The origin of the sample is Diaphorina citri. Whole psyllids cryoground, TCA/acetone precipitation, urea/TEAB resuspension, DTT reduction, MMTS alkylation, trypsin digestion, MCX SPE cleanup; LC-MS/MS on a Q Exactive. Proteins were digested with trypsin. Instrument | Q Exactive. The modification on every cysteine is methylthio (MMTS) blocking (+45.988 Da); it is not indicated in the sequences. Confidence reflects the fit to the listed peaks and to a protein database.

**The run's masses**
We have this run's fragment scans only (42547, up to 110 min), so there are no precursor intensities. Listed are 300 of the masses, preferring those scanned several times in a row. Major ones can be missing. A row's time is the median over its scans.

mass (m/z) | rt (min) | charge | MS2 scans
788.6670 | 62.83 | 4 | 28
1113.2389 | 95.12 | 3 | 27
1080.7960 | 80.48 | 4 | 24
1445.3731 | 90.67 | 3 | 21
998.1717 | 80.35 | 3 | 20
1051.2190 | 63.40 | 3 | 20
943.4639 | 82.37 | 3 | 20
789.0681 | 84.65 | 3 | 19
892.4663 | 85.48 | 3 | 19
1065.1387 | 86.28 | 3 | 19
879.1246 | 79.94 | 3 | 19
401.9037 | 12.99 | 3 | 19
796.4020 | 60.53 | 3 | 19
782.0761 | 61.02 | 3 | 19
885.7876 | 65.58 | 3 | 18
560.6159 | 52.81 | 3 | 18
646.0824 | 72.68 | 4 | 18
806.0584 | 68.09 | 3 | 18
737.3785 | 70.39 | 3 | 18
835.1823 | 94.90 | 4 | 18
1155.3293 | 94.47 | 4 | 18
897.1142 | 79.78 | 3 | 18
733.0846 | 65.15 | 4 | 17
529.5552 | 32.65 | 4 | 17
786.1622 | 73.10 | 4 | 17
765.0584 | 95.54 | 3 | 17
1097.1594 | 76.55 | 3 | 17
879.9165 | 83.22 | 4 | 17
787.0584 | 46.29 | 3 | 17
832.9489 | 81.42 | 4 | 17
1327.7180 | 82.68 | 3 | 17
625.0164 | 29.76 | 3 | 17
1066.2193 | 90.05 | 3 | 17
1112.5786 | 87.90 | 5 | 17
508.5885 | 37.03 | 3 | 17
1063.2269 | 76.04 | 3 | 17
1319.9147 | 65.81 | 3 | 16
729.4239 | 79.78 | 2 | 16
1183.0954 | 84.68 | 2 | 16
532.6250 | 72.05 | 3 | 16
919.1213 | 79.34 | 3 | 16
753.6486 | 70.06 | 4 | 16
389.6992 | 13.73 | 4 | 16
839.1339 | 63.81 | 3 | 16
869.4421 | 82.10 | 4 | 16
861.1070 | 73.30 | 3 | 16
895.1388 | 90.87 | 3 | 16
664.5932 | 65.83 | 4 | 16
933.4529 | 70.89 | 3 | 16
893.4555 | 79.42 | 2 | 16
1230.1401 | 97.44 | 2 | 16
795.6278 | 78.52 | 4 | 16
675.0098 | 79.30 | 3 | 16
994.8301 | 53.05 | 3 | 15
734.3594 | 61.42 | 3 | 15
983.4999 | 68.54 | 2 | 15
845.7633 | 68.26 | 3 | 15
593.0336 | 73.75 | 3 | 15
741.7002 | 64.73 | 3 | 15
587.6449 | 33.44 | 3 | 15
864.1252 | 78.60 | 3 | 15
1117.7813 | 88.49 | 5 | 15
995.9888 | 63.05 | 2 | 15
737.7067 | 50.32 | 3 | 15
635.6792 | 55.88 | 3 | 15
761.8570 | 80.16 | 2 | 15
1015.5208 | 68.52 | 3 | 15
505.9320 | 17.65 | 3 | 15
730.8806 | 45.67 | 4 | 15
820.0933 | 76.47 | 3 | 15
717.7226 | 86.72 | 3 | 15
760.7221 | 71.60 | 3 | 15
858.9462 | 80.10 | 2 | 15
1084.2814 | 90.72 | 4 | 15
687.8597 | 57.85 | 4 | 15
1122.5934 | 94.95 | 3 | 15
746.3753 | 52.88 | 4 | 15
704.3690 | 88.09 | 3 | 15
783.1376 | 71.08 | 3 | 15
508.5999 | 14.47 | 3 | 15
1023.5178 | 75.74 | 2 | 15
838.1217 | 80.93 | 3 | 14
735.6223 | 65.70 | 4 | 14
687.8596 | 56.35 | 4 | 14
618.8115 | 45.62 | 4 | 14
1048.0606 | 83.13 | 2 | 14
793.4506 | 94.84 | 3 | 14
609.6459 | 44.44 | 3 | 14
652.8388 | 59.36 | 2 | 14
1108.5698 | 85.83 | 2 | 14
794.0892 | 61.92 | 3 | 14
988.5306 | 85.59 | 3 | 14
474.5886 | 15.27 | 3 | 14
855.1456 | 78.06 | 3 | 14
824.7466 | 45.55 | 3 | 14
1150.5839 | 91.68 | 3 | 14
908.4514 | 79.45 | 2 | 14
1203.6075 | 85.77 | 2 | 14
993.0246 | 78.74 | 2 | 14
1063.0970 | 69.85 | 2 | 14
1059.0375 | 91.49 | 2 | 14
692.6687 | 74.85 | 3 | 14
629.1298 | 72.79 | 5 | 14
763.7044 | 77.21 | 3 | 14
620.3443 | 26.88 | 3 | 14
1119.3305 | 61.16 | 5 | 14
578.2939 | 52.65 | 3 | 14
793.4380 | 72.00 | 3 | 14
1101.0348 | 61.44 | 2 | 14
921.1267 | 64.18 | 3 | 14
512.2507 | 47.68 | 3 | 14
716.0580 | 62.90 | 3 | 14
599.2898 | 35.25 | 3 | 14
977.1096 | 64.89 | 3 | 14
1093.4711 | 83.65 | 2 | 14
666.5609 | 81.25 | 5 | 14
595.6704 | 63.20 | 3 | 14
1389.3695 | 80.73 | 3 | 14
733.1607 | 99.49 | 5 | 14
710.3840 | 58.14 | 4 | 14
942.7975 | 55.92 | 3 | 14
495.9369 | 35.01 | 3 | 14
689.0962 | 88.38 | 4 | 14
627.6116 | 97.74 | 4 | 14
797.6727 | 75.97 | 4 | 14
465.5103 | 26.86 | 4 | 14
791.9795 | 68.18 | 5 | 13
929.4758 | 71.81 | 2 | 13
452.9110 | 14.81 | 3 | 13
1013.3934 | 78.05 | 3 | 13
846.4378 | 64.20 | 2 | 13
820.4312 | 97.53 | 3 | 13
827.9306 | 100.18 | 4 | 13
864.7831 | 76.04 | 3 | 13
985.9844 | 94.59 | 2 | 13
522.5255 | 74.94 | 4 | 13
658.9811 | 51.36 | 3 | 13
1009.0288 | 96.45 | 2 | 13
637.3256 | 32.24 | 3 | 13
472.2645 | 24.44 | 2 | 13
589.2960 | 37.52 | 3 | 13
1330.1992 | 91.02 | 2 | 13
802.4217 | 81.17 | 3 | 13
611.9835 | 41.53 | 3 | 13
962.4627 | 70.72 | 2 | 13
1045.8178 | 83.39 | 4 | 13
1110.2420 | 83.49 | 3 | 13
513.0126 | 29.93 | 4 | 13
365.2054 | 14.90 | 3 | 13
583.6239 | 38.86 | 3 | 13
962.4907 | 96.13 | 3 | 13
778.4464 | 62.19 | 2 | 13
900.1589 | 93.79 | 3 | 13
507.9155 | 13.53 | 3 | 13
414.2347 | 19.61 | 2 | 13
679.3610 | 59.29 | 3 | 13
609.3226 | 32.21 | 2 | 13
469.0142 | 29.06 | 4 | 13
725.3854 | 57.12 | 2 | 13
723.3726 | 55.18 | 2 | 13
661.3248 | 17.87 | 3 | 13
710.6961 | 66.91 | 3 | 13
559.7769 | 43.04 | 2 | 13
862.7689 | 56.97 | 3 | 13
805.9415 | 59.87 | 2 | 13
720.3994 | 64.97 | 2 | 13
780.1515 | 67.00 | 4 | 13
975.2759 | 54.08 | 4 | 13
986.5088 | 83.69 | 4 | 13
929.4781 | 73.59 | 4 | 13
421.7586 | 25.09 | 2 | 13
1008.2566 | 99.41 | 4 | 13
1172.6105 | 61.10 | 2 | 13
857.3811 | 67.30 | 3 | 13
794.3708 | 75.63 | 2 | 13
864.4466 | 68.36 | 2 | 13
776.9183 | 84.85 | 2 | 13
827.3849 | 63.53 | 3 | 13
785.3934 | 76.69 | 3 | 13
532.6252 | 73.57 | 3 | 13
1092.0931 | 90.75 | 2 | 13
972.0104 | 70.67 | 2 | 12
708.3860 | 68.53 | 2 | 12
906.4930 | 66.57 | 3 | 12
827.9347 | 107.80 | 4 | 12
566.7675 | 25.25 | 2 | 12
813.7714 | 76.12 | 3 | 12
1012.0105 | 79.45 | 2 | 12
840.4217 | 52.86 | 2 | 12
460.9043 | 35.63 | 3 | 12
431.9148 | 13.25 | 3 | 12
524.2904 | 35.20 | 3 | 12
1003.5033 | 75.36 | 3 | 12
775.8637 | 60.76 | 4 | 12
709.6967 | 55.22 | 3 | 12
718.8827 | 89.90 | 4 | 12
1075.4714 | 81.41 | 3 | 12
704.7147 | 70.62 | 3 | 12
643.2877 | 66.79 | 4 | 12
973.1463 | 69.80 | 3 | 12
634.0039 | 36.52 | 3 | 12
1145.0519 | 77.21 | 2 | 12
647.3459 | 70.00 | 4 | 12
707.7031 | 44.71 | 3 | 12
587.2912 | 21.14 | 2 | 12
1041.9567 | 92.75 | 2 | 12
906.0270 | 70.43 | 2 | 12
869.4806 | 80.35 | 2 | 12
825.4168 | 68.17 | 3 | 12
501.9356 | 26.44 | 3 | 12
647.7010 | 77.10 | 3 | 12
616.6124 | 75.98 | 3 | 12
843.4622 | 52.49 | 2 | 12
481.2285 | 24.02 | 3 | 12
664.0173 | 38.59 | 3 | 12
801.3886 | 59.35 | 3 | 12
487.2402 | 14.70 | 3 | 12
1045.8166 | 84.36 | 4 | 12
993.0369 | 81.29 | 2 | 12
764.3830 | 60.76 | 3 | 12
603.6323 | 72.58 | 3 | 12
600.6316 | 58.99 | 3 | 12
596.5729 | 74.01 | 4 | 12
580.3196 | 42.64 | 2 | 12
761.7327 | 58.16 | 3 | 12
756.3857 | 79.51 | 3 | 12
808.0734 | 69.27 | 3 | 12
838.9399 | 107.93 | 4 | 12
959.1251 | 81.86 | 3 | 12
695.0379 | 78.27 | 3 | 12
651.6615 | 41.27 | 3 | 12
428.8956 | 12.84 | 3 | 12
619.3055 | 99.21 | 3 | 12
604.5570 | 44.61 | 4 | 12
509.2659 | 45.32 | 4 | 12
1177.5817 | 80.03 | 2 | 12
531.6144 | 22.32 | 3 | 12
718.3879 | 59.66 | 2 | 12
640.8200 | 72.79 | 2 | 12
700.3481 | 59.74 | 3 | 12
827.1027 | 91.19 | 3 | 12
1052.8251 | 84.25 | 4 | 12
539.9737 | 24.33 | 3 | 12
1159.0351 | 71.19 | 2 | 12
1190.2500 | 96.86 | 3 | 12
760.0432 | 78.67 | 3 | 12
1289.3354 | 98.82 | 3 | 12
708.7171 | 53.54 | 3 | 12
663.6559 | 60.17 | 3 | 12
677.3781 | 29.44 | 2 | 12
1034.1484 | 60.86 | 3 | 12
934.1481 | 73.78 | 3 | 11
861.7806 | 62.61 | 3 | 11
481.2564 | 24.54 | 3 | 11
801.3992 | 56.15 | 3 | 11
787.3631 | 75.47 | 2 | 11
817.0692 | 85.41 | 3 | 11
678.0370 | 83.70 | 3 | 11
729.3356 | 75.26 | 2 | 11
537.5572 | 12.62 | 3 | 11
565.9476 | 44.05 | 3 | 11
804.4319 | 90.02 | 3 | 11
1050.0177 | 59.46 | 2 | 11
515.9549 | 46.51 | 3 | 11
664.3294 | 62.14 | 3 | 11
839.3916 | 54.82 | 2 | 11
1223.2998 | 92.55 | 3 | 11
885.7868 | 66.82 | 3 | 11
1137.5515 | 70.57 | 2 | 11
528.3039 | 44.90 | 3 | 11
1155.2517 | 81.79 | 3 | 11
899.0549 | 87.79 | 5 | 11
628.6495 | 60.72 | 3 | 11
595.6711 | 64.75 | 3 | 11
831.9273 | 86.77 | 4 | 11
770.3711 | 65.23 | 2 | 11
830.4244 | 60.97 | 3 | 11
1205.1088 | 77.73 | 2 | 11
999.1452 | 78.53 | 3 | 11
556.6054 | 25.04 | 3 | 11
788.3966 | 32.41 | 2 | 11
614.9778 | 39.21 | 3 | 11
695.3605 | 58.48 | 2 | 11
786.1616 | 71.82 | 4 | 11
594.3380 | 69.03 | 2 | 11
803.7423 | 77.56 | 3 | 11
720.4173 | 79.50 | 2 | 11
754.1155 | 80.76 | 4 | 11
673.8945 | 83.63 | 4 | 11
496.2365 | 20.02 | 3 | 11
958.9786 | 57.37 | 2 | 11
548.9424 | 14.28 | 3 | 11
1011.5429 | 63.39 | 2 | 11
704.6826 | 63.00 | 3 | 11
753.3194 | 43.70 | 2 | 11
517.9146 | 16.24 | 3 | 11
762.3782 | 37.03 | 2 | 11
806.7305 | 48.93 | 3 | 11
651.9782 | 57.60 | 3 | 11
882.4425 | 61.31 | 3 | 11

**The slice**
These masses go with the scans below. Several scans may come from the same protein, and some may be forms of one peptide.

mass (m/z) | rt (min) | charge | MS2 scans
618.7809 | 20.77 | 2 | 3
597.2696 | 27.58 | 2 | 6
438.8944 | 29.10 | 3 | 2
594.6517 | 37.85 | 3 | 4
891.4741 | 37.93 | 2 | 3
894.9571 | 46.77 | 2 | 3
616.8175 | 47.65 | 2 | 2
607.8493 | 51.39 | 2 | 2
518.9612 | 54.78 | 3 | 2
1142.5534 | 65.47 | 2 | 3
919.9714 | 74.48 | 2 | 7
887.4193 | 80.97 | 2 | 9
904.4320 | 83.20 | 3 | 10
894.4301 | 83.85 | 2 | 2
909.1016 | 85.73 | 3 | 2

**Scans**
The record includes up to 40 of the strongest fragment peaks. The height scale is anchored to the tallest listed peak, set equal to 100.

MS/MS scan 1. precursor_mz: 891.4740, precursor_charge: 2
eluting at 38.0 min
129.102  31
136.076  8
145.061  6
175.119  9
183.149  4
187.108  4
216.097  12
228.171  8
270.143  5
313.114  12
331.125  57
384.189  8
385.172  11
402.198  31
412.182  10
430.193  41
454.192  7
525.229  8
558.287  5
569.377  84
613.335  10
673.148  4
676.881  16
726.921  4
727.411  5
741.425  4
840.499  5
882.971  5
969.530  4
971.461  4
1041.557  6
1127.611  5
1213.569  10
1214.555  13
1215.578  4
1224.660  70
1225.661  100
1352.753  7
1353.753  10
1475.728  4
Likeliest peptide: SGADVKPSAEVGDPLALR (99%)
Source protein: Uncharacterized protein LOC103523349 (LOC103523349, A0A1S3DS45)
Peak identities:
145.06	b2
175.12	y1
216.10	b3
228.17	internal VK
313.11	b4-H2O
331.13	b4
385.17	internal PSAE
402.20	a5
412.18	b5-H2O
430.19	b5
558.29	b6
569.38	y5
676.88	y13++
741.43	y7
840.50	y8
969.53	y9
1127.61	y11
1213.57	b13
1224.66	y12
1225.66	y12 M+1
1352.75	y13
1353.75	y13 M+1

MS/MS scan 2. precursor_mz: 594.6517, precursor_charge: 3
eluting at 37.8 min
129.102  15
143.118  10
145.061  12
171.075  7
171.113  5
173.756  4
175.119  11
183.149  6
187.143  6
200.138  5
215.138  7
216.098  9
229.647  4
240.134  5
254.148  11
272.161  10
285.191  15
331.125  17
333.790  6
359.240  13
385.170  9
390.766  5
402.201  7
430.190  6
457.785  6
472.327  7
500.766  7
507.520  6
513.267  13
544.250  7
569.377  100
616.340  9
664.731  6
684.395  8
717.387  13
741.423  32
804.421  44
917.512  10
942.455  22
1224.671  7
The same neutral mass as scan 1, in a different charge state and at about the same time. Shared peaks include that scan's b2, b3, b4, b5, y1, y5, y7 and y12.
Likeliest peptide: SGADVKPSAEVGDPLALR (99%)
Source protein: Uncharacterized protein LOC103523349 (LOC103523349, A0A1S3DS45)
Peak identities:
145.06	b2
175.12	y1
216.10	b3
285.19	y5++
331.13	b4
359.24	y3
385.17	internal PSAE
402.20	a5
430.19	b5
472.33	y4
569.38	y5
684.40	y6
741.42	y7
804.42	b17++
942.46	b10
1224.67	y12

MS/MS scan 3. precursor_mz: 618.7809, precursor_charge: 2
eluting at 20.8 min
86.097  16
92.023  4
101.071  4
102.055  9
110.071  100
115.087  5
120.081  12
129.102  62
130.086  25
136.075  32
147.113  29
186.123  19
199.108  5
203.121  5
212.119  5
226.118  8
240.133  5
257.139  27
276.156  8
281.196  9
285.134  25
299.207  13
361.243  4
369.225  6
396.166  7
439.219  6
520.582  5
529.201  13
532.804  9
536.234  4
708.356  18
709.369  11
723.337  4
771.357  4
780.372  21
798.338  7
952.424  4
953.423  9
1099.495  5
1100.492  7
Likeliest peptide: HFEDPTAYEK (99%)
Source protein: Maternal protein exuperantia (LOC103506757, A0A1S4E8I1)
Peak identities:
102.06	Imm-E
110.07	Imm-H
120.08	Imm-F
129.10	y1-H2O
130.09	y1-NH3
136.08	Imm-Y
147.11	y1
199.11	internal PT
257.14	a2
276.16	y2
285.13	b2
396.17	b3-H2O
439.22	y3
529.20	b4
708.36	y6
798.34	b7
952.42	y8
1099.50	y9
1100.49	y9 M+1

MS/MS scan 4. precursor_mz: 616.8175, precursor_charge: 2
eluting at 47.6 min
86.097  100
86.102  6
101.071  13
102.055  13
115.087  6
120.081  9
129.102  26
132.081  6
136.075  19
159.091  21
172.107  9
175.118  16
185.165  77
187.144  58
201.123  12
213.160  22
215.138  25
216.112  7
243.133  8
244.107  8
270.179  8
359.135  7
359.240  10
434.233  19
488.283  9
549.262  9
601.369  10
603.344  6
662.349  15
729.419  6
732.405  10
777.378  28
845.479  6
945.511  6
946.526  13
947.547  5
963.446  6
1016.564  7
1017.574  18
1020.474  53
Likeliest peptide: LVGWDLDTTGR (99%)
Source protein: Maternal protein exuperantia (LOC103506757, A0A1S4E8I1)
Peak identities:
86.10	Imm-L/I
159.09	Imm-W
175.12	y1
185.17	a2
213.16	b2
216.11	internal GW-CO
244.11	internal GW
270.18	b3
359.14	internal GWD
434.23	y4
549.26	y5
662.35	y6
777.38	y7
963.45	y8
1020.47	y9

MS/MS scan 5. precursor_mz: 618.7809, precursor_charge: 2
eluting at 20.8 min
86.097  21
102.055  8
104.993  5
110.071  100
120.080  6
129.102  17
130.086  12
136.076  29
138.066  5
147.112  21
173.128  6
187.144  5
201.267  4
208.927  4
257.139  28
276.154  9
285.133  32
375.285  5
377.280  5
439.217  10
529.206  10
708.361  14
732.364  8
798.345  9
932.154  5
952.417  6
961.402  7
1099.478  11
The same precursor as scan 3 and at about the same time. Shared peaks include scan 3's b4, b7, y1, y2, y3, y6, y8 and y9.
Likeliest peptide: HFEDPTAYEK (99%)
Source protein: Maternal protein exuperantia (LOC103506757, A0A1S4E8I1)
Peak identities:
102.06	Imm-E
110.07	Imm-H
120.08	Imm-F
129.10	y1-H2O
130.09	y1-NH3
136.08	Imm-Y
147.11	y1
257.14	a2
276.15	y2
285.13	b2
439.22	y3
529.21	b4
708.36	y6
798.35	b7
952.42	y8
961.40	b8
1099.48	y9

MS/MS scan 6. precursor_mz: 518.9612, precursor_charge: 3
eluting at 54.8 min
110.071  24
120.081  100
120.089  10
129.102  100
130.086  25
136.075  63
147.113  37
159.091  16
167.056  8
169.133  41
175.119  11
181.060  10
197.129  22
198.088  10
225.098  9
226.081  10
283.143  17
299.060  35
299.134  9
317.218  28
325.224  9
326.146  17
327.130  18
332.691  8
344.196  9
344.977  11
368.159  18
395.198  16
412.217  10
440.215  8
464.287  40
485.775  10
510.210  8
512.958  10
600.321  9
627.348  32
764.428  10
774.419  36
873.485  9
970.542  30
Likeliest peptide: QNTLKPVFYFGLK (99%)
Source protein: Maternal protein exuperantia (LOC103506757, A0A1S4E8I1)
Peak identities:
120.08	Imm-F
129.10	y1-H2O
130.09	y1-NH3
136.08	Imm-Y
147.11	y1
169.13	internal PV-CO
197.13	internal PV
225.10	b2-H2O
226.08	b2-NH3
317.22	y3
325.22	internal KPV
326.15	b3-H2O
327.13	b3-NH3
332.69	b6-H2O++
344.20	internal PVF
368.16	internal YFG
440.22	b4-NH3
464.29	y4
485.78	y8++
512.96	precursor-H2O+++
627.35	y5
764.43	b7-NH3
774.42	y6
873.49	y7
970.54	y8

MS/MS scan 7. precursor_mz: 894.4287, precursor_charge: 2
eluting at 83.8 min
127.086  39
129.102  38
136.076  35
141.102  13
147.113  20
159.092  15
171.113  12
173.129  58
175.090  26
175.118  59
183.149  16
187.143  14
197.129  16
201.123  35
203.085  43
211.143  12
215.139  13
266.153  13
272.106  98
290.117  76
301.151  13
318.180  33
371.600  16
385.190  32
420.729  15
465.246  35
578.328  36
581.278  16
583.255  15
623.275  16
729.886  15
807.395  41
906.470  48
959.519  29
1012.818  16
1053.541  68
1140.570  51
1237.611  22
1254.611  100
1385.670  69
Likeliest peptide: AMSIMNSFVNDIFE[+14.0157]R (90%)
Source protein: Histone H2B (LOC103518304, A0A1S3DIC0)
Peak identities:
173.13	internal SI-CO
175.09	a2
175.12	y1
201.12	internal SI
203.09	b2
272.11	b3-H2O
290.12	b3
301.15	y2-NH3
318.18	y2
385.19	b4-H2O
465.25	y3
578.33	y4
807.40	y6
906.47	y7
1053.54	y8
1140.57	y9
1254.61	y10
1385.67	y11

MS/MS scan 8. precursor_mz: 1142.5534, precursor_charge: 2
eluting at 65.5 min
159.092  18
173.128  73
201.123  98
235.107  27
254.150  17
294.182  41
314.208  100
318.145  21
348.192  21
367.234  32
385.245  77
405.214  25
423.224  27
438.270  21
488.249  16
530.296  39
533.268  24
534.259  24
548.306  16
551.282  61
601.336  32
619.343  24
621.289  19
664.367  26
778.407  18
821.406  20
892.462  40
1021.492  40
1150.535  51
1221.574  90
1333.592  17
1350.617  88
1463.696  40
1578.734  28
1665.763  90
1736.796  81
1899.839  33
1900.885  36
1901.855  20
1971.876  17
Likeliest peptide: TVLAYASDIEAEENNIQEFK (99%)
Source protein: Maternal protein exuperantia (LOC103506757, A0A1S4E8I1)
Peak identities:
173.13	a2
201.12	b2
235.11	internal AY
294.18	y2
314.21	b3
348.19	internal LAY
367.23	b4-H2O
385.25	b4
405.21	y3-H2O
423.22	y3
530.30	b5-H2O
533.27	y4-H2O
534.26	y4-NH3
548.31	b5
551.28	y4
601.34	b6-H2O
619.34	b6
664.37	y5
778.41	y6
821.41	b8
892.46	y7
1021.49	y8
1150.54	y9
1221.57	y10
1333.59	y11-NH3
1350.62	y11
1463.70	y12
1578.73	y13
1665.76	y14
1736.80	y15
1899.84	y16

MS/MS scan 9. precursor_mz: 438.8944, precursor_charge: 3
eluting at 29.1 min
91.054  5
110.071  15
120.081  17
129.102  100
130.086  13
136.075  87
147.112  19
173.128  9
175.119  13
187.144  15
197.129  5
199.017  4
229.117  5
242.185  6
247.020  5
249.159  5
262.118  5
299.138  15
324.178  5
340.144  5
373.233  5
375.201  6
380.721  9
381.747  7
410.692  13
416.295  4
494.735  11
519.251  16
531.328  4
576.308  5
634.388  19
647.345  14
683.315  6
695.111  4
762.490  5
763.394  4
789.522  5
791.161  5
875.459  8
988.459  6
Likeliest peptide: YYLDLKENTR (99%)
Source protein: Transcriptional activator protein Pur-beta isoform X5 (LOC103505237, A0A1S4E6I8)
Peak identities:
136.08	Imm-Y
175.12	y1
299.14	a2
324.18	y5++
380.72	y6++
519.25	y4
576.31	y9++
647.35	y5
875.46	y7

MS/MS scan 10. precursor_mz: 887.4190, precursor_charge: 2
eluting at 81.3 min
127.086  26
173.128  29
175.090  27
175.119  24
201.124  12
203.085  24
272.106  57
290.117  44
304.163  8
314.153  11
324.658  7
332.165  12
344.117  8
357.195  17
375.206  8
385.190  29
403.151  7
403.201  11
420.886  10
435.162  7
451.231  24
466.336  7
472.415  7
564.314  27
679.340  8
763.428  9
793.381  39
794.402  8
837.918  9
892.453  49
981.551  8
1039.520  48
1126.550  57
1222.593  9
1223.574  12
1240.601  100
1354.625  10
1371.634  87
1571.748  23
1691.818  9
Compared with scan 7, the neutral mass is about 14.02 Da lighter. Shared peaks include scan 7's b2, b3 and y1. Shifted by that mass: scan 7's y2 to 304.16, y3 to 451.23, y4 to 564.31, y6 to 793.38, y7 to 892.45.
Likeliest peptide: AMSIMNSFVNDIFER (99%)
Source protein: Histone H2B (LOC103518304, A0A1S3DIC0)
Peak identities:
173.13	internal SI-CO
175.09	a2
175.12	y1
201.12	internal SI
203.09	b2
272.11	b3-H2O
290.12	b3
304.16	y2
314.15	internal MSI-H2O
332.17	internal MSI
375.21	a4
385.19	b4-H2O
403.20	b4
451.23	y3
564.31	y4
679.34	y5
793.38	y6
892.45	y7
1039.52	y8
1126.55	y9
1222.59	y10-H2O
1223.57	y10-NH3
1240.60	y10
1371.63	y11
1571.75	y13

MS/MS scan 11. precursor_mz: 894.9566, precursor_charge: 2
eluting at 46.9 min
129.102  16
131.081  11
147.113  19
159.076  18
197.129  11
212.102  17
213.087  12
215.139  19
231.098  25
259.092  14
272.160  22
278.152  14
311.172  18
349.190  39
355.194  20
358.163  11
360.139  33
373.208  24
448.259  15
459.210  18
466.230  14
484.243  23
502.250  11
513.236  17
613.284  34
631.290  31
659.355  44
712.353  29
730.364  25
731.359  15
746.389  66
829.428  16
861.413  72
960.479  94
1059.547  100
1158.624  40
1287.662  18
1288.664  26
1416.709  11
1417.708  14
Likeliest peptide: SALTEEVVVDSPNVAMK (99%)
Source protein: Uncharacterized protein LOC103523349 (LOC103523349, A0A1S3DS45)
Peak identities:
129.10	y1-H2O
131.08	a2
147.11	y1
159.08	b2
197.13	internal LT-H2O
212.10	internal PN
213.09	internal TE-H2O
215.14	internal LT
231.10	internal TE
259.09	internal EE
272.16	b3
278.15	y2
311.17	internal PNV
349.19	y3
355.19	b4-H2O
358.16	internal EEV
360.14	internal TEE
373.21	b4
448.26	y4
459.21	internal TEEV
484.24	b5-H2O
502.25	b5
613.28	b6-H2O
631.29	b6
659.36	y6
712.35	b7-H2O
730.36	b7
746.39	y7
829.43	b8
861.41	y8
960.48	y9
1059.55	y10
1158.62	y11
1287.66	y12
1288.66	y12 M+1
1416.71	y13
1417.71	y13 M+1

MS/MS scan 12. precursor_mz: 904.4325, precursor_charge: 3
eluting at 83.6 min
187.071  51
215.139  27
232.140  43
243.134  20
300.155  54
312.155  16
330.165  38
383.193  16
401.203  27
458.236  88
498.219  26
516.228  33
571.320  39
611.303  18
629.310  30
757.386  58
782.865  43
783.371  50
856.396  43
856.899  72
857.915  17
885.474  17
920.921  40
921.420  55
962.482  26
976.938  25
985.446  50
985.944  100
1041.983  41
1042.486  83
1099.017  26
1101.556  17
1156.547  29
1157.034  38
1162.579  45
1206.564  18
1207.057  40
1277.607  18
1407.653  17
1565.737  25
Likeliest peptide: DALTDLLEEFGTEDGGYKGELPEGR (99%)
Source protein: Transcriptional activator protein Pur-beta isoform X5 (LOC103505237, A0A1S4E6I8)
Peak identities:
187.07	b2
215.14	internal LT
232.14	y2
243.13	internal LE
300.16	b3
312.16	internal LTD-H2O
330.17	internal LTD
383.19	b4-H2O
401.20	b4
458.24	y4
498.22	b5-H2O
516.23	b5
571.32	y5
611.30	b6-H2O
629.31	b6
757.39	y7
782.87	y15++
783.37	y15++ M+1
856.40	y16++
856.90	y16++ M+1
885.47	y8
920.92	y17++
921.42	y17++ M+1
985.45	y18++
985.94	y18++ M+1
1041.98	y19++
1042.49	y19++ M+1
1162.58	y11
1206.56	y22++
1207.06	y22++ M+1
1277.61	y12

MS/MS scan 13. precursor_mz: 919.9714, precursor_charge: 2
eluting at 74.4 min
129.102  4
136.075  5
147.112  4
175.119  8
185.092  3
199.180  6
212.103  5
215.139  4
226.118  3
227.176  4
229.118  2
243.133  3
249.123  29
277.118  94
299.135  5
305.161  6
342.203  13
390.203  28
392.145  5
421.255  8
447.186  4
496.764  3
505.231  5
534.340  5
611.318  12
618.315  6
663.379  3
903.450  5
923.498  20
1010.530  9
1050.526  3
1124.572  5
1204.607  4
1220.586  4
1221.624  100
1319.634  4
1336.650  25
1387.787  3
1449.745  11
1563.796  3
Likeliest peptide: FEILDPNSPYEIFVR (99%)
Source protein: Uncharacterized protein LOC103523349 (LOC103523349, A0A1S3DS45)
Peak identities:
136.08	Imm-Y
175.12	y1
185.09	internal SP
199.18	internal IL-CO
212.10	internal PN
215.14	internal EI-CO
227.18	internal IL
229.12	internal LD
243.13	internal EI
249.12	a2
277.12	b2
299.14	internal PNS
342.20	internal ILD
390.20	b3
421.26	y3
496.76	y8-H2O++
534.34	y4
611.32	y10++
618.32	b5
663.38	y5
923.50	y7
1010.53	y8
1124.57	y9
1204.61	y10-NH3
1221.62	y10
1319.63	y11-NH3
1336.65	y11
1449.75	y12

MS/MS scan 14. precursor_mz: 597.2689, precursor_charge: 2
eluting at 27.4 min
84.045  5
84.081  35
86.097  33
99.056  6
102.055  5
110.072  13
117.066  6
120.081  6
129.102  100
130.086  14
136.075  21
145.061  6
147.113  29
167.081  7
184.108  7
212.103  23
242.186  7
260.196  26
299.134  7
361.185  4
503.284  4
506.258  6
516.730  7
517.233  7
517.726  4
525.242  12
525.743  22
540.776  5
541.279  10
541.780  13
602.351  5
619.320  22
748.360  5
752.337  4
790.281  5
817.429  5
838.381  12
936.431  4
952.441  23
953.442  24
Likeliest peptide: GSPNSCVQDIK (99%)
Source protein: Uncharacterized protein LOC103523349 (LOC103523349, A0A1S3DS45)
Peak identities:
84.05	Imm-Q-NH3
84.08	Imm-K-NH3
86.10	Imm-L/I
117.07	a2
129.10	y1-H2O
130.09	y1-NH3
145.06	b2
147.11	y1
242.19	y2-H2O
260.20	y2
299.13	internal SPN
503.28	y4
516.73	y9-NH3++
517.23	y9-NH3++ M+1
525.24	y9++
602.35	y5
838.38	y7

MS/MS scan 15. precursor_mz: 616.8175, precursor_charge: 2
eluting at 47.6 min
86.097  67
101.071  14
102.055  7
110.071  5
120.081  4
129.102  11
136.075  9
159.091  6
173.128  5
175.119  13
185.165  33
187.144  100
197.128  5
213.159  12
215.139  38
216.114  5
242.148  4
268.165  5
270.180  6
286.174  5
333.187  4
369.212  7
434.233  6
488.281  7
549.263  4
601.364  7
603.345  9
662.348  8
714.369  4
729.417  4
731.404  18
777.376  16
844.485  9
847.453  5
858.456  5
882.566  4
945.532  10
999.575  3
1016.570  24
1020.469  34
The same precursor as scan 4 and at about the same time. Recurring here: scan 4's b2, b3, y1, y4, y5, y6, y7 and y9.
Likeliest peptide: LVGWDLDTTGR (99%)
Source protein: Maternal protein exuperantia (LOC103506757, A0A1S4E8I1)
Peak identities:
86.10	Imm-L/I
159.09	Imm-W
175.12	y1
185.17	a2
213.16	b2
270.18	b3
333.19	y3
434.23	y4
549.26	y5
662.35	y6
777.38	y7
1020.47	y9
Probable second peptide in the scan: TIATIQSVLER (2+, m/z 615.86): b2 215.14, b3 286.17, y5 603.35, y6 731.40, y7 844.49, y8 945.53, y9 1016.57

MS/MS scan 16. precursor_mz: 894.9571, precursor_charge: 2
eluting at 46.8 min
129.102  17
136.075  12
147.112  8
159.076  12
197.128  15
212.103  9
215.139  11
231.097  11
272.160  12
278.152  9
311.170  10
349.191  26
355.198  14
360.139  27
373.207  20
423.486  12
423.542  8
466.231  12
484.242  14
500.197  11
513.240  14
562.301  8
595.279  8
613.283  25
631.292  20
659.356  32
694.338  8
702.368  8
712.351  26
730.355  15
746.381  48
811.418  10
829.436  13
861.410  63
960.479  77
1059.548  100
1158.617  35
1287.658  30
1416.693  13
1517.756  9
Same precursor as scan 11 and at about the same time. Shared peaks include that scan's y6, y7, y8, y9, y10, y11, y12 and y13.
Likeliest peptide: SALTEEVVVDSPNVAMK (99%)
Source protein: Uncharacterized protein LOC103523349 (LOC103523349, A0A1S3DS45)
Peak identities:
129.10	y1-H2O
147.11	y1
159.08	b2
197.13	internal LT-H2O
212.10	internal PN
215.14	internal LT
231.10	internal TE
272.16	b3
278.15	y2
311.17	internal PNV
349.19	y3
355.20	b4-H2O
360.14	internal TEE
373.21	b4
484.24	b5-H2O
562.30	y5
613.28	b6-H2O
631.29	b6
659.36	y6
702.37	a7
712.35	b7-H2O
730.36	b7
746.38	y7
811.42	b8-H2O
829.44	b8
861.41	y8
960.48	y9
1059.55	y10
1158.62	y11
1287.66	y12
1416.69	y13
1517.76	y14

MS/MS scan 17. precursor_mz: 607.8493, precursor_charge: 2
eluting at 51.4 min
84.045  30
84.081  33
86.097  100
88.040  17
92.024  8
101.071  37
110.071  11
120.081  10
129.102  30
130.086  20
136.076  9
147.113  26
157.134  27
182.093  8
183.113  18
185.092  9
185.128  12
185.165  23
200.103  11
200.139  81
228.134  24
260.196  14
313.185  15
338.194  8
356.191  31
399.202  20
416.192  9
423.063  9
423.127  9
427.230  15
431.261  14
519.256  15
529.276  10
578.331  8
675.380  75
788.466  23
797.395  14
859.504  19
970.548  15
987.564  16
Likeliest peptide: NLQALPFGNLK (99%)
Source protein: Maternal protein exuperantia (LOC103506757, A0A1S4E8I1)
Peak identities:
84.05	Imm-Q-NH3
84.08	Imm-K-NH3
86.10	Imm-L/I
101.07	Imm-Q
120.08	Imm-F
129.10	y1-H2O
130.09	y1-NH3
147.11	y1
157.13	internal AL-CO
185.13	internal AL
200.10	internal QA
200.14	a2
228.13	b2
260.20	y2
313.19	internal LQA
338.19	y6++
356.19	b3
416.19	internal PFGN
427.23	b4
431.26	y4
529.28	internal PFGNL
578.33	y5
675.38	y6
788.47	y7
859.50	y8
987.56	y9

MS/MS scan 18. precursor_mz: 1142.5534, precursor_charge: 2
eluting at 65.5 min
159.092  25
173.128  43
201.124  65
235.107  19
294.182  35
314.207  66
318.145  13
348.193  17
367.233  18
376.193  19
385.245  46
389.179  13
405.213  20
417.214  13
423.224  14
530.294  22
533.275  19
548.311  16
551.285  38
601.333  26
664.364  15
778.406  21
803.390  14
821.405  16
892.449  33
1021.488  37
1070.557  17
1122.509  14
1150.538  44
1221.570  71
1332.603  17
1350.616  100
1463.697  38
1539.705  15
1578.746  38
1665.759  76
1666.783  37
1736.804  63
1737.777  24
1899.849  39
Same precursor as scan 8 and at about the same time. The peaks in common include scan 8's y9, y10, y11, y12, y13, y14, y15 and y16.
Likeliest peptide: TVLAYASDIEAEENNIQEFK (99%)
Source protein: Maternal protein exuperantia (LOC103506757, A0A1S4E8I1)
Peak identities:
173.13	a2
201.12	b2
235.11	internal AY
294.18	y2
314.21	b3
348.19	internal LAY
367.23	b4-H2O
385.25	b4
405.21	y3-H2O
423.22	y3
530.29	b5-H2O
533.28	y4-H2O
548.31	b5
551.29	y4
601.33	b6-H2O
664.36	y5
778.41	y6
803.39	b8-H2O
821.41	b8
892.45	y7
1021.49	y8
1150.54	y9
1221.57	y10
1332.60	y11-H2O
1350.62	y11
1463.70	y12
1578.75	y13
1665.76	y14
1736.80	y15
1899.85	y16

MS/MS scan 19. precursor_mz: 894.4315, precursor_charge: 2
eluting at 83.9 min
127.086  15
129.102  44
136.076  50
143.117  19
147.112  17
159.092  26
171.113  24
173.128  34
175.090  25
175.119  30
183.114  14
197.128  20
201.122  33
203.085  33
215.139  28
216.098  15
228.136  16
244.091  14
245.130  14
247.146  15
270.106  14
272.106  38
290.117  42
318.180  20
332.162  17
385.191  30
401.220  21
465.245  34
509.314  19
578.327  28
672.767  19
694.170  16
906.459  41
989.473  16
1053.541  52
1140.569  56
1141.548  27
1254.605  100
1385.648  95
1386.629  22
Same precursor as scan 7 and at about the same time. Recurring here: that scan's y2, y3, y4, y7, y8, y9, y10 and y11.
Likeliest peptide: AMSIMNSFVNDIFE[+14.0157]R (90%)
Source protein: Histone H2B (LOC103518304, A0A1S3DIC0)
Peak identities:
173.13	internal SI-CO
175.09	a2
175.12	y1
183.11	internal SI-H2O
201.12	internal SI
203.09	b2
245.13	internal IM
247.15	internal FV
272.11	b3-H2O
290.12	b3
318.18	y2
332.16	internal MSI
385.19	b4-H2O
465.25	y3
578.33	y4
906.46	y7
1053.54	y8
1140.57	y9
1254.61	y10
1385.65	y11

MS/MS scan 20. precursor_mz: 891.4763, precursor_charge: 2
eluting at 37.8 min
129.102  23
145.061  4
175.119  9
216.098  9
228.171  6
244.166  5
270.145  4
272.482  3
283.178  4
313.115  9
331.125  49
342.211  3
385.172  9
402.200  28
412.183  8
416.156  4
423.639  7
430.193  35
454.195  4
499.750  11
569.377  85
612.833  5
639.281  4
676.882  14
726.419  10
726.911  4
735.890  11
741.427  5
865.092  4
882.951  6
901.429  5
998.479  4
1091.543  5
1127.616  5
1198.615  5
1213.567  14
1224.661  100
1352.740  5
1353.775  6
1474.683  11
The same precursor as scan 1 and at about the same time. Shared peaks include that scan's b5, b13, y1, y5, y7, y11, y12 and y13++.
Likeliest peptide: SGADVKPSAEVGDPLALR (99%)
Source protein: Uncharacterized protein LOC103523349 (LOC103523349, A0A1S3DS45)
Peak identities:
145.06	b2
175.12	y1
216.10	b3
228.17	internal VK
313.12	b4-H2O
331.13	b4
342.21	y3-NH3
385.17	internal PSAE
402.20	a5
412.18	b5-H2O
430.19	b5
569.38	y5
612.83	y12++
676.88	y13++
726.42	y14++
741.43	y7
1127.62	y11
1213.57	b13
1224.66	y12

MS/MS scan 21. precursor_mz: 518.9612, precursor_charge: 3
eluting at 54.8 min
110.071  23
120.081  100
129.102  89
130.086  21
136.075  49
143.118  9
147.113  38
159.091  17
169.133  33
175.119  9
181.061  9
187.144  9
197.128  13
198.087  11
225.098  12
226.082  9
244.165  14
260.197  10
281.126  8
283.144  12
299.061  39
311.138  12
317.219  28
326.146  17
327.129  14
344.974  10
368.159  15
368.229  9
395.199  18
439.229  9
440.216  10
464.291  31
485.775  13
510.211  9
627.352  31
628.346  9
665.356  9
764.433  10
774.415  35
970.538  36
Same precursor as scan 6 and at about the same time. Recurring here: scan 6's y1, y3, y4, y5, y6, y8 and y8++.
Likeliest peptide: QNTLKPVFYFGLK (99%)
Source protein: Maternal protein exuperantia (LOC103506757, A0A1S4E8I1)
Peak identities:
120.08	Imm-F
129.10	y1-H2O
130.09	y1-NH3
136.08	Imm-Y
147.11	y1
169.13	internal PV-CO
197.13	internal PV
225.10	b2-H2O
226.08	b2-NH3
260.20	y2
283.14	internal FY-CO
311.14	internal FY
317.22	y3
326.15	b3-H2O
327.13	b3-NH3
368.16	internal YFG
439.23	b4-H2O
440.22	b4-NH3
464.29	y4
485.78	y8++
627.35	y5
665.36	b6-NH3
764.43	b7-NH3
774.42	y6
970.54	y8

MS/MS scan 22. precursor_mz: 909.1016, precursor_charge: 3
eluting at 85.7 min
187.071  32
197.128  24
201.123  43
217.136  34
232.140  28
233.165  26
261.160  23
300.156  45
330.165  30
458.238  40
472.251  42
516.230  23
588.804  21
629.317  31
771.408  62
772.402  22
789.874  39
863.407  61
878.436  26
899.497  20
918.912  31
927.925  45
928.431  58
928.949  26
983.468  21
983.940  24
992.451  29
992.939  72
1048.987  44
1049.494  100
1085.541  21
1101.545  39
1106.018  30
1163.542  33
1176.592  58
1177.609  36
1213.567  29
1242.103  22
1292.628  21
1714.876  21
Against scan 12, the neutral mass is about 14.01 Da heavier. Recurring here: scan 12's b2, b3, b5, b6 and y2. Moved by the same mass, divided by the ion's charge: that scan's y4 to 472.25, y7 to 771.41, y8 to 899.50, y11 to 1176.59, y15++ to 789.87.
Likeliest peptide: DALTDLLEEFGTEDGGYKGELPE[+14.0157]GR (55%) or DALTDLLEEFGTEDGGYKGE[+14.0157]LPEGR (30%)
Source protein: Transcriptional activator protein Pur-beta isoform X5 (LOC103505237, A0A1S4E6I8)
Peak identities, assuming the first:
187.07	b2
232.14	y2
300.16	b3
330.17	internal LTD
472.25	y4
516.23	b5
588.80	y11++
629.32	b6
771.41	y7
789.87	y15++
863.41	y16++
899.50	y8
918.91	y17-H2O++
927.93	y17++
928.43	y17++ M+1
983.94	y18-NH3++
992.45	y18++
1048.99	y19++
1049.49	y19++ M+1
1176.59	y11
1213.57	y22++

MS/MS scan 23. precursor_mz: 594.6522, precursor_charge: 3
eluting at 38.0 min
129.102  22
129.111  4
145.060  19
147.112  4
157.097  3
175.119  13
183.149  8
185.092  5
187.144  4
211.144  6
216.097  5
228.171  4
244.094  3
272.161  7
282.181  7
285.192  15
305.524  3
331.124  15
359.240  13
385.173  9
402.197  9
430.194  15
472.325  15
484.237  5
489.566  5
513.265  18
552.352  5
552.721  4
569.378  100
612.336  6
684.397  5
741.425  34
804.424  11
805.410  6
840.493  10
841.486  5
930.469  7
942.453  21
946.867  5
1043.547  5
The same neutral mass as scan 1, in a different charge state and at about the same time. Shared peaks include that scan's b2, b3, b4, b5, y1, y5, y7 and y8.
Likeliest peptide: SGADVKPSAEVGDPLALR (99%)
Source protein: Uncharacterized protein LOC103523349 (LOC103523349, A0A1S3DS45)
Peak identities:
129.10	internal VG-CO
145.06	b2
157.10	internal VG
175.12	y1
183.15	internal PL-CO
185.09	internal PS
211.14	internal PL
216.10	b3
228.17	internal VK
244.09	internal GAD
282.18	internal PLA
285.19	y5++
331.12	b4
359.24	y3
385.17	internal PSAE
402.20	a5
430.19	b5
472.33	y4
484.24	internal PSAEV
552.35	y5-NH3
569.38	y5
684.40	y6
741.43	y7
804.42	b17++
840.49	y8
942.45	b10

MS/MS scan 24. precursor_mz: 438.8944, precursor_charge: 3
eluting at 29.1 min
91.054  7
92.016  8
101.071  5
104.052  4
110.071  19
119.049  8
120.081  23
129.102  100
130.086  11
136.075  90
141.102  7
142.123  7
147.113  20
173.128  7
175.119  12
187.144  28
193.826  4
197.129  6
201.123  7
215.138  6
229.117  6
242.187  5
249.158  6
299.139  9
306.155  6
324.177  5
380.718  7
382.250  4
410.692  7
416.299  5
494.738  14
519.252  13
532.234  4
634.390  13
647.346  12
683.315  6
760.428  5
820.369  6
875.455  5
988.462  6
Same precursor as scan 9 and at about the same time. Recurring here: scan 9's y1, y4, y5, y5++, y6++ and y7.
Likeliest peptide: YYLDLKENTR (99%)
Source protein: Transcriptional activator protein Pur-beta isoform X5 (LOC103505237, A0A1S4E6I8)
Peak identities:
136.08	Imm-Y
175.12	y1
299.14	a2
324.18	y5++
380.72	y6++
519.25	y4
647.35	y5
760.43	y6
875.46	y7

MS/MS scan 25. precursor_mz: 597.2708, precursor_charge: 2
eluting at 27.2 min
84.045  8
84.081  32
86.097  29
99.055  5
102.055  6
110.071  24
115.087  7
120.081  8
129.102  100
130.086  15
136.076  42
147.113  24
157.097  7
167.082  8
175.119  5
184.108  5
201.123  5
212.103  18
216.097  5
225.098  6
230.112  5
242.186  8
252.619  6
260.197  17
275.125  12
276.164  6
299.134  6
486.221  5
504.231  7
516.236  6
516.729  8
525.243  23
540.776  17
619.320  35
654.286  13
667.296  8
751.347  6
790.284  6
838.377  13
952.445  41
The same precursor as scan 14 and at about the same time. The peaks in common include scan 14's y1, y2, y7 and y9++.
Likeliest peptide: GSPNSCVQDIK (99%)
Source protein: Uncharacterized protein LOC103523349 (LOC103523349, A0A1S3DS45)
Peak identities:
84.05	Imm-Q-NH3
84.08	Imm-K-NH3
86.10	Imm-L/I
129.10	y1-H2O
130.09	y1-NH3
147.11	y1
242.19	y2-H2O
260.20	y2
299.13	internal SPN
516.24	y9-H2O++
516.73	y9-NH3++
525.24	y9++
751.35	y6
838.38	y7

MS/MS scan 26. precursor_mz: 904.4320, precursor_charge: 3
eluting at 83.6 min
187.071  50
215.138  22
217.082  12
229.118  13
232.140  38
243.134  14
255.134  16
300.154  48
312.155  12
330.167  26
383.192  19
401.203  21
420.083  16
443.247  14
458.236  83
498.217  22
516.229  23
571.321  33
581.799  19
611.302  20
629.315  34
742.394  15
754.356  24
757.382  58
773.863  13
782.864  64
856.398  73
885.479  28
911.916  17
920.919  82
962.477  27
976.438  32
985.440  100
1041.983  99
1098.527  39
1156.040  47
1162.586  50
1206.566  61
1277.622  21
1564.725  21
The same precursor as scan 12 and at about the same time. The peaks in common include scan 12's y11, y12, y15++, y16++, y17++, y18++, y19++ and y22++.
Likeliest peptide: DALTDLLEEFGTEDGGYKGELPEGR (99%)
Source protein: Transcriptional activator protein Pur-beta isoform X5 (LOC103505237, A0A1S4E6I8)
Peak identities:
187.07	b2
215.14	internal LT
217.08	internal TD
229.12	internal DL
232.14	y2
243.13	internal LE
300.15	b3
312.16	internal LTD-H2O
330.17	internal LTD
383.19	b4-H2O
401.20	b4
443.25	y8++
458.24	y4
498.22	b5-H2O
516.23	b5
571.32	y5
581.80	y11++
611.30	b6-H2O
629.32	b6
742.39	b7
754.36	y14++
757.38	y7
773.86	y15-H2O++
782.86	y15++
856.40	y16++
885.48	y8
911.92	y17-H2O++
920.92	y17++
976.44	y18-H2O++
985.44	y18++
1041.98	y19++
1098.53	y20++
1156.04	y21++
1162.59	y11
1206.57	y22++
1277.62	y12
1564.73	y15

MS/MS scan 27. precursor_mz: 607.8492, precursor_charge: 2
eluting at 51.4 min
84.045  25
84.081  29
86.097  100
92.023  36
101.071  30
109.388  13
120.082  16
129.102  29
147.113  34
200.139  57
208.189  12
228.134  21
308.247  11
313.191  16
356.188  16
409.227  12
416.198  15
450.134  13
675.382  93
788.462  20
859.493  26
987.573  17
Same precursor as scan 17 and at about the same time. The peaks in common include that scan's b2, b3, y1, y6, y7, y8 and y9.
Likeliest peptide: NLQALPFGNLK (99%)
Source protein: Maternal protein exuperantia (LOC103506757, A0A1S4E8I1)
Peak identities:
84.05	Imm-Q-NH3
84.08	Imm-K-NH3
86.10	Imm-L/I
101.07	Imm-Q
120.08	Imm-F
129.10	y1-H2O
147.11	y1
200.14	a2
228.13	b2
356.19	b3
409.23	b4-H2O
675.38	y6
788.46	y7
859.49	y8
987.57	y9

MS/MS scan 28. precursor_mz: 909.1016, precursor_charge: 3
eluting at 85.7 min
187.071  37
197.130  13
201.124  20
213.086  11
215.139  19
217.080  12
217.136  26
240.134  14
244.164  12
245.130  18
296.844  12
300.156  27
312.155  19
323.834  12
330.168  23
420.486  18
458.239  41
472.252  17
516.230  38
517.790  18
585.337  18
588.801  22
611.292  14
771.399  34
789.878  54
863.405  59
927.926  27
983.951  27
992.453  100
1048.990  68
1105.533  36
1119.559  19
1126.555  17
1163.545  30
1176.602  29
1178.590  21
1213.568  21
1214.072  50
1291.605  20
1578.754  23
Against scan 12, the neutral mass is about 14.01 Da heavier. Shared peaks include scan 12's b2, b3 and b5. Moved by the same mass, divided by the ion's charge: scan 12's y4 to 472.25, y5 to 585.34, y7 to 771.40, y11 to 1176.60, y15++ to 789.88.
Likeliest peptide: DALTDLLEEFGTEDGGYKGELPE[+14.0157]GR (75%) or DALTDLLEEFGTEDGGYKGE[+14.0157]LPEGR (5%)
Source protein: Transcriptional activator protein Pur-beta isoform X5 (LOC103505237, A0A1S4E6I8), if the peptide is right
Peak identities, assuming the first:
187.07	b2
197.13	internal LT-H2O
215.14	internal LT
217.08	internal TD
300.16	b3
312.16	internal LTD-H2O
330.17	internal LTD
472.25	y4
516.23	b5
585.34	y5
588.80	y11++
771.40	y7
789.88	y15++
863.41	y16++
927.93	y17++
983.95	y18-NH3++
992.45	y18++
1048.99	y19++
1105.53	y20++
1176.60	y11
1213.57	y22++
1214.07	y22++ M+1
1578.75	y15

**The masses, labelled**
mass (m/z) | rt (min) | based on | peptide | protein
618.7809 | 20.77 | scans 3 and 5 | HFEDPTAYEK | Maternal protein exuperantia (A0A1S4E8I1)
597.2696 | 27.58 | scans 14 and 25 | GSPNSCVQDIK | Uncharacterized protein LOC103523349 (A0A1S3DS45)
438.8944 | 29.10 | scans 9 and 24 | YYLDLKENTR | Transcriptional activator protein Pur-beta isoform X5 (A0A1S4E6I8)
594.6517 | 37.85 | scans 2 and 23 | SGADVKPSAEVGDPLALR | Uncharacterized protein LOC103523349 (A0A1S3DS45)
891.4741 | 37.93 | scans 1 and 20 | SGADVKPSAEVGDPLALR | Uncharacterized protein LOC103523349 (A0A1S3DS45)
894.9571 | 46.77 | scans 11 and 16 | SALTEEVVVDSPNVAMK | Uncharacterized protein LOC103523349 (A0A1S3DS45)
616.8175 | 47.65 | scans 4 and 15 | LVGWDLDTTGR | Maternal protein exuperantia (A0A1S4E8I1)
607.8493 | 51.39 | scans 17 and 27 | NLQALPFGNLK | Maternal protein exuperantia (A0A1S4E8I1)
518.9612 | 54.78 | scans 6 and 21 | QNTLKPVFYFGLK | Maternal protein exuperantia (A0A1S4E8I1)
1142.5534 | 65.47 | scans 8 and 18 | TVLAYASDIEAEENNIQEFK | Maternal protein exuperantia (A0A1S4E8I1)
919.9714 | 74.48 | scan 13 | FEILDPNSPYEIFVR | Uncharacterized protein LOC103523349 (A0A1S3DS45)
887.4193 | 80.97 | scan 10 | AMSIMNSFVNDIFER | Histone H2B (A0A1S3DIC0)
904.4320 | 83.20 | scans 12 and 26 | DALTDLLEEFGTEDGGYKGELPEGR | Transcriptional activator protein Pur-beta isoform X5 (A0A1S4E6I8)
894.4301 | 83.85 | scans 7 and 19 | AMSIMNSFVNDIFE[+14.0157]R | Histone H2B (A0A1S3DIC0)
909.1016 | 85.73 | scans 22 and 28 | DALTDLLEEFGTEDGGYKGELPE[+14.0157]GR (uncertain) | Transcriptional activator protein Pur-beta isoform X5 (A0A1S4E6I8), if the peptide is right

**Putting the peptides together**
- Scans 1, 2, 11, 13, 14, 16, 20, 23 and 25: 4 peptides of Uncharacterized protein LOC103523349 (LOC103523349, A0A1S3DS45). These scans cover residues 19-29, 102-118 and 123-155 of its 196 residues.
- Scans 3, 4, 5, 6, 8, 15, 17, 18, 21 and 27: 5 peptides of Maternal protein exuperantia (LOC103506757, A0A1S4E8I1). These scans cover residues 16-37, 240-259, 265-277 and 343-352 of its 392 residues.
- Scans 9, 12, 22, 24 and 26: 2 peptides of Transcriptional activator protein Pur-beta isoform X5 (LOC103505237, A0A1S4E6I8). These scans cover residues 114-123 and 158-182 of its 256 residues. Scan 28 may belong here too.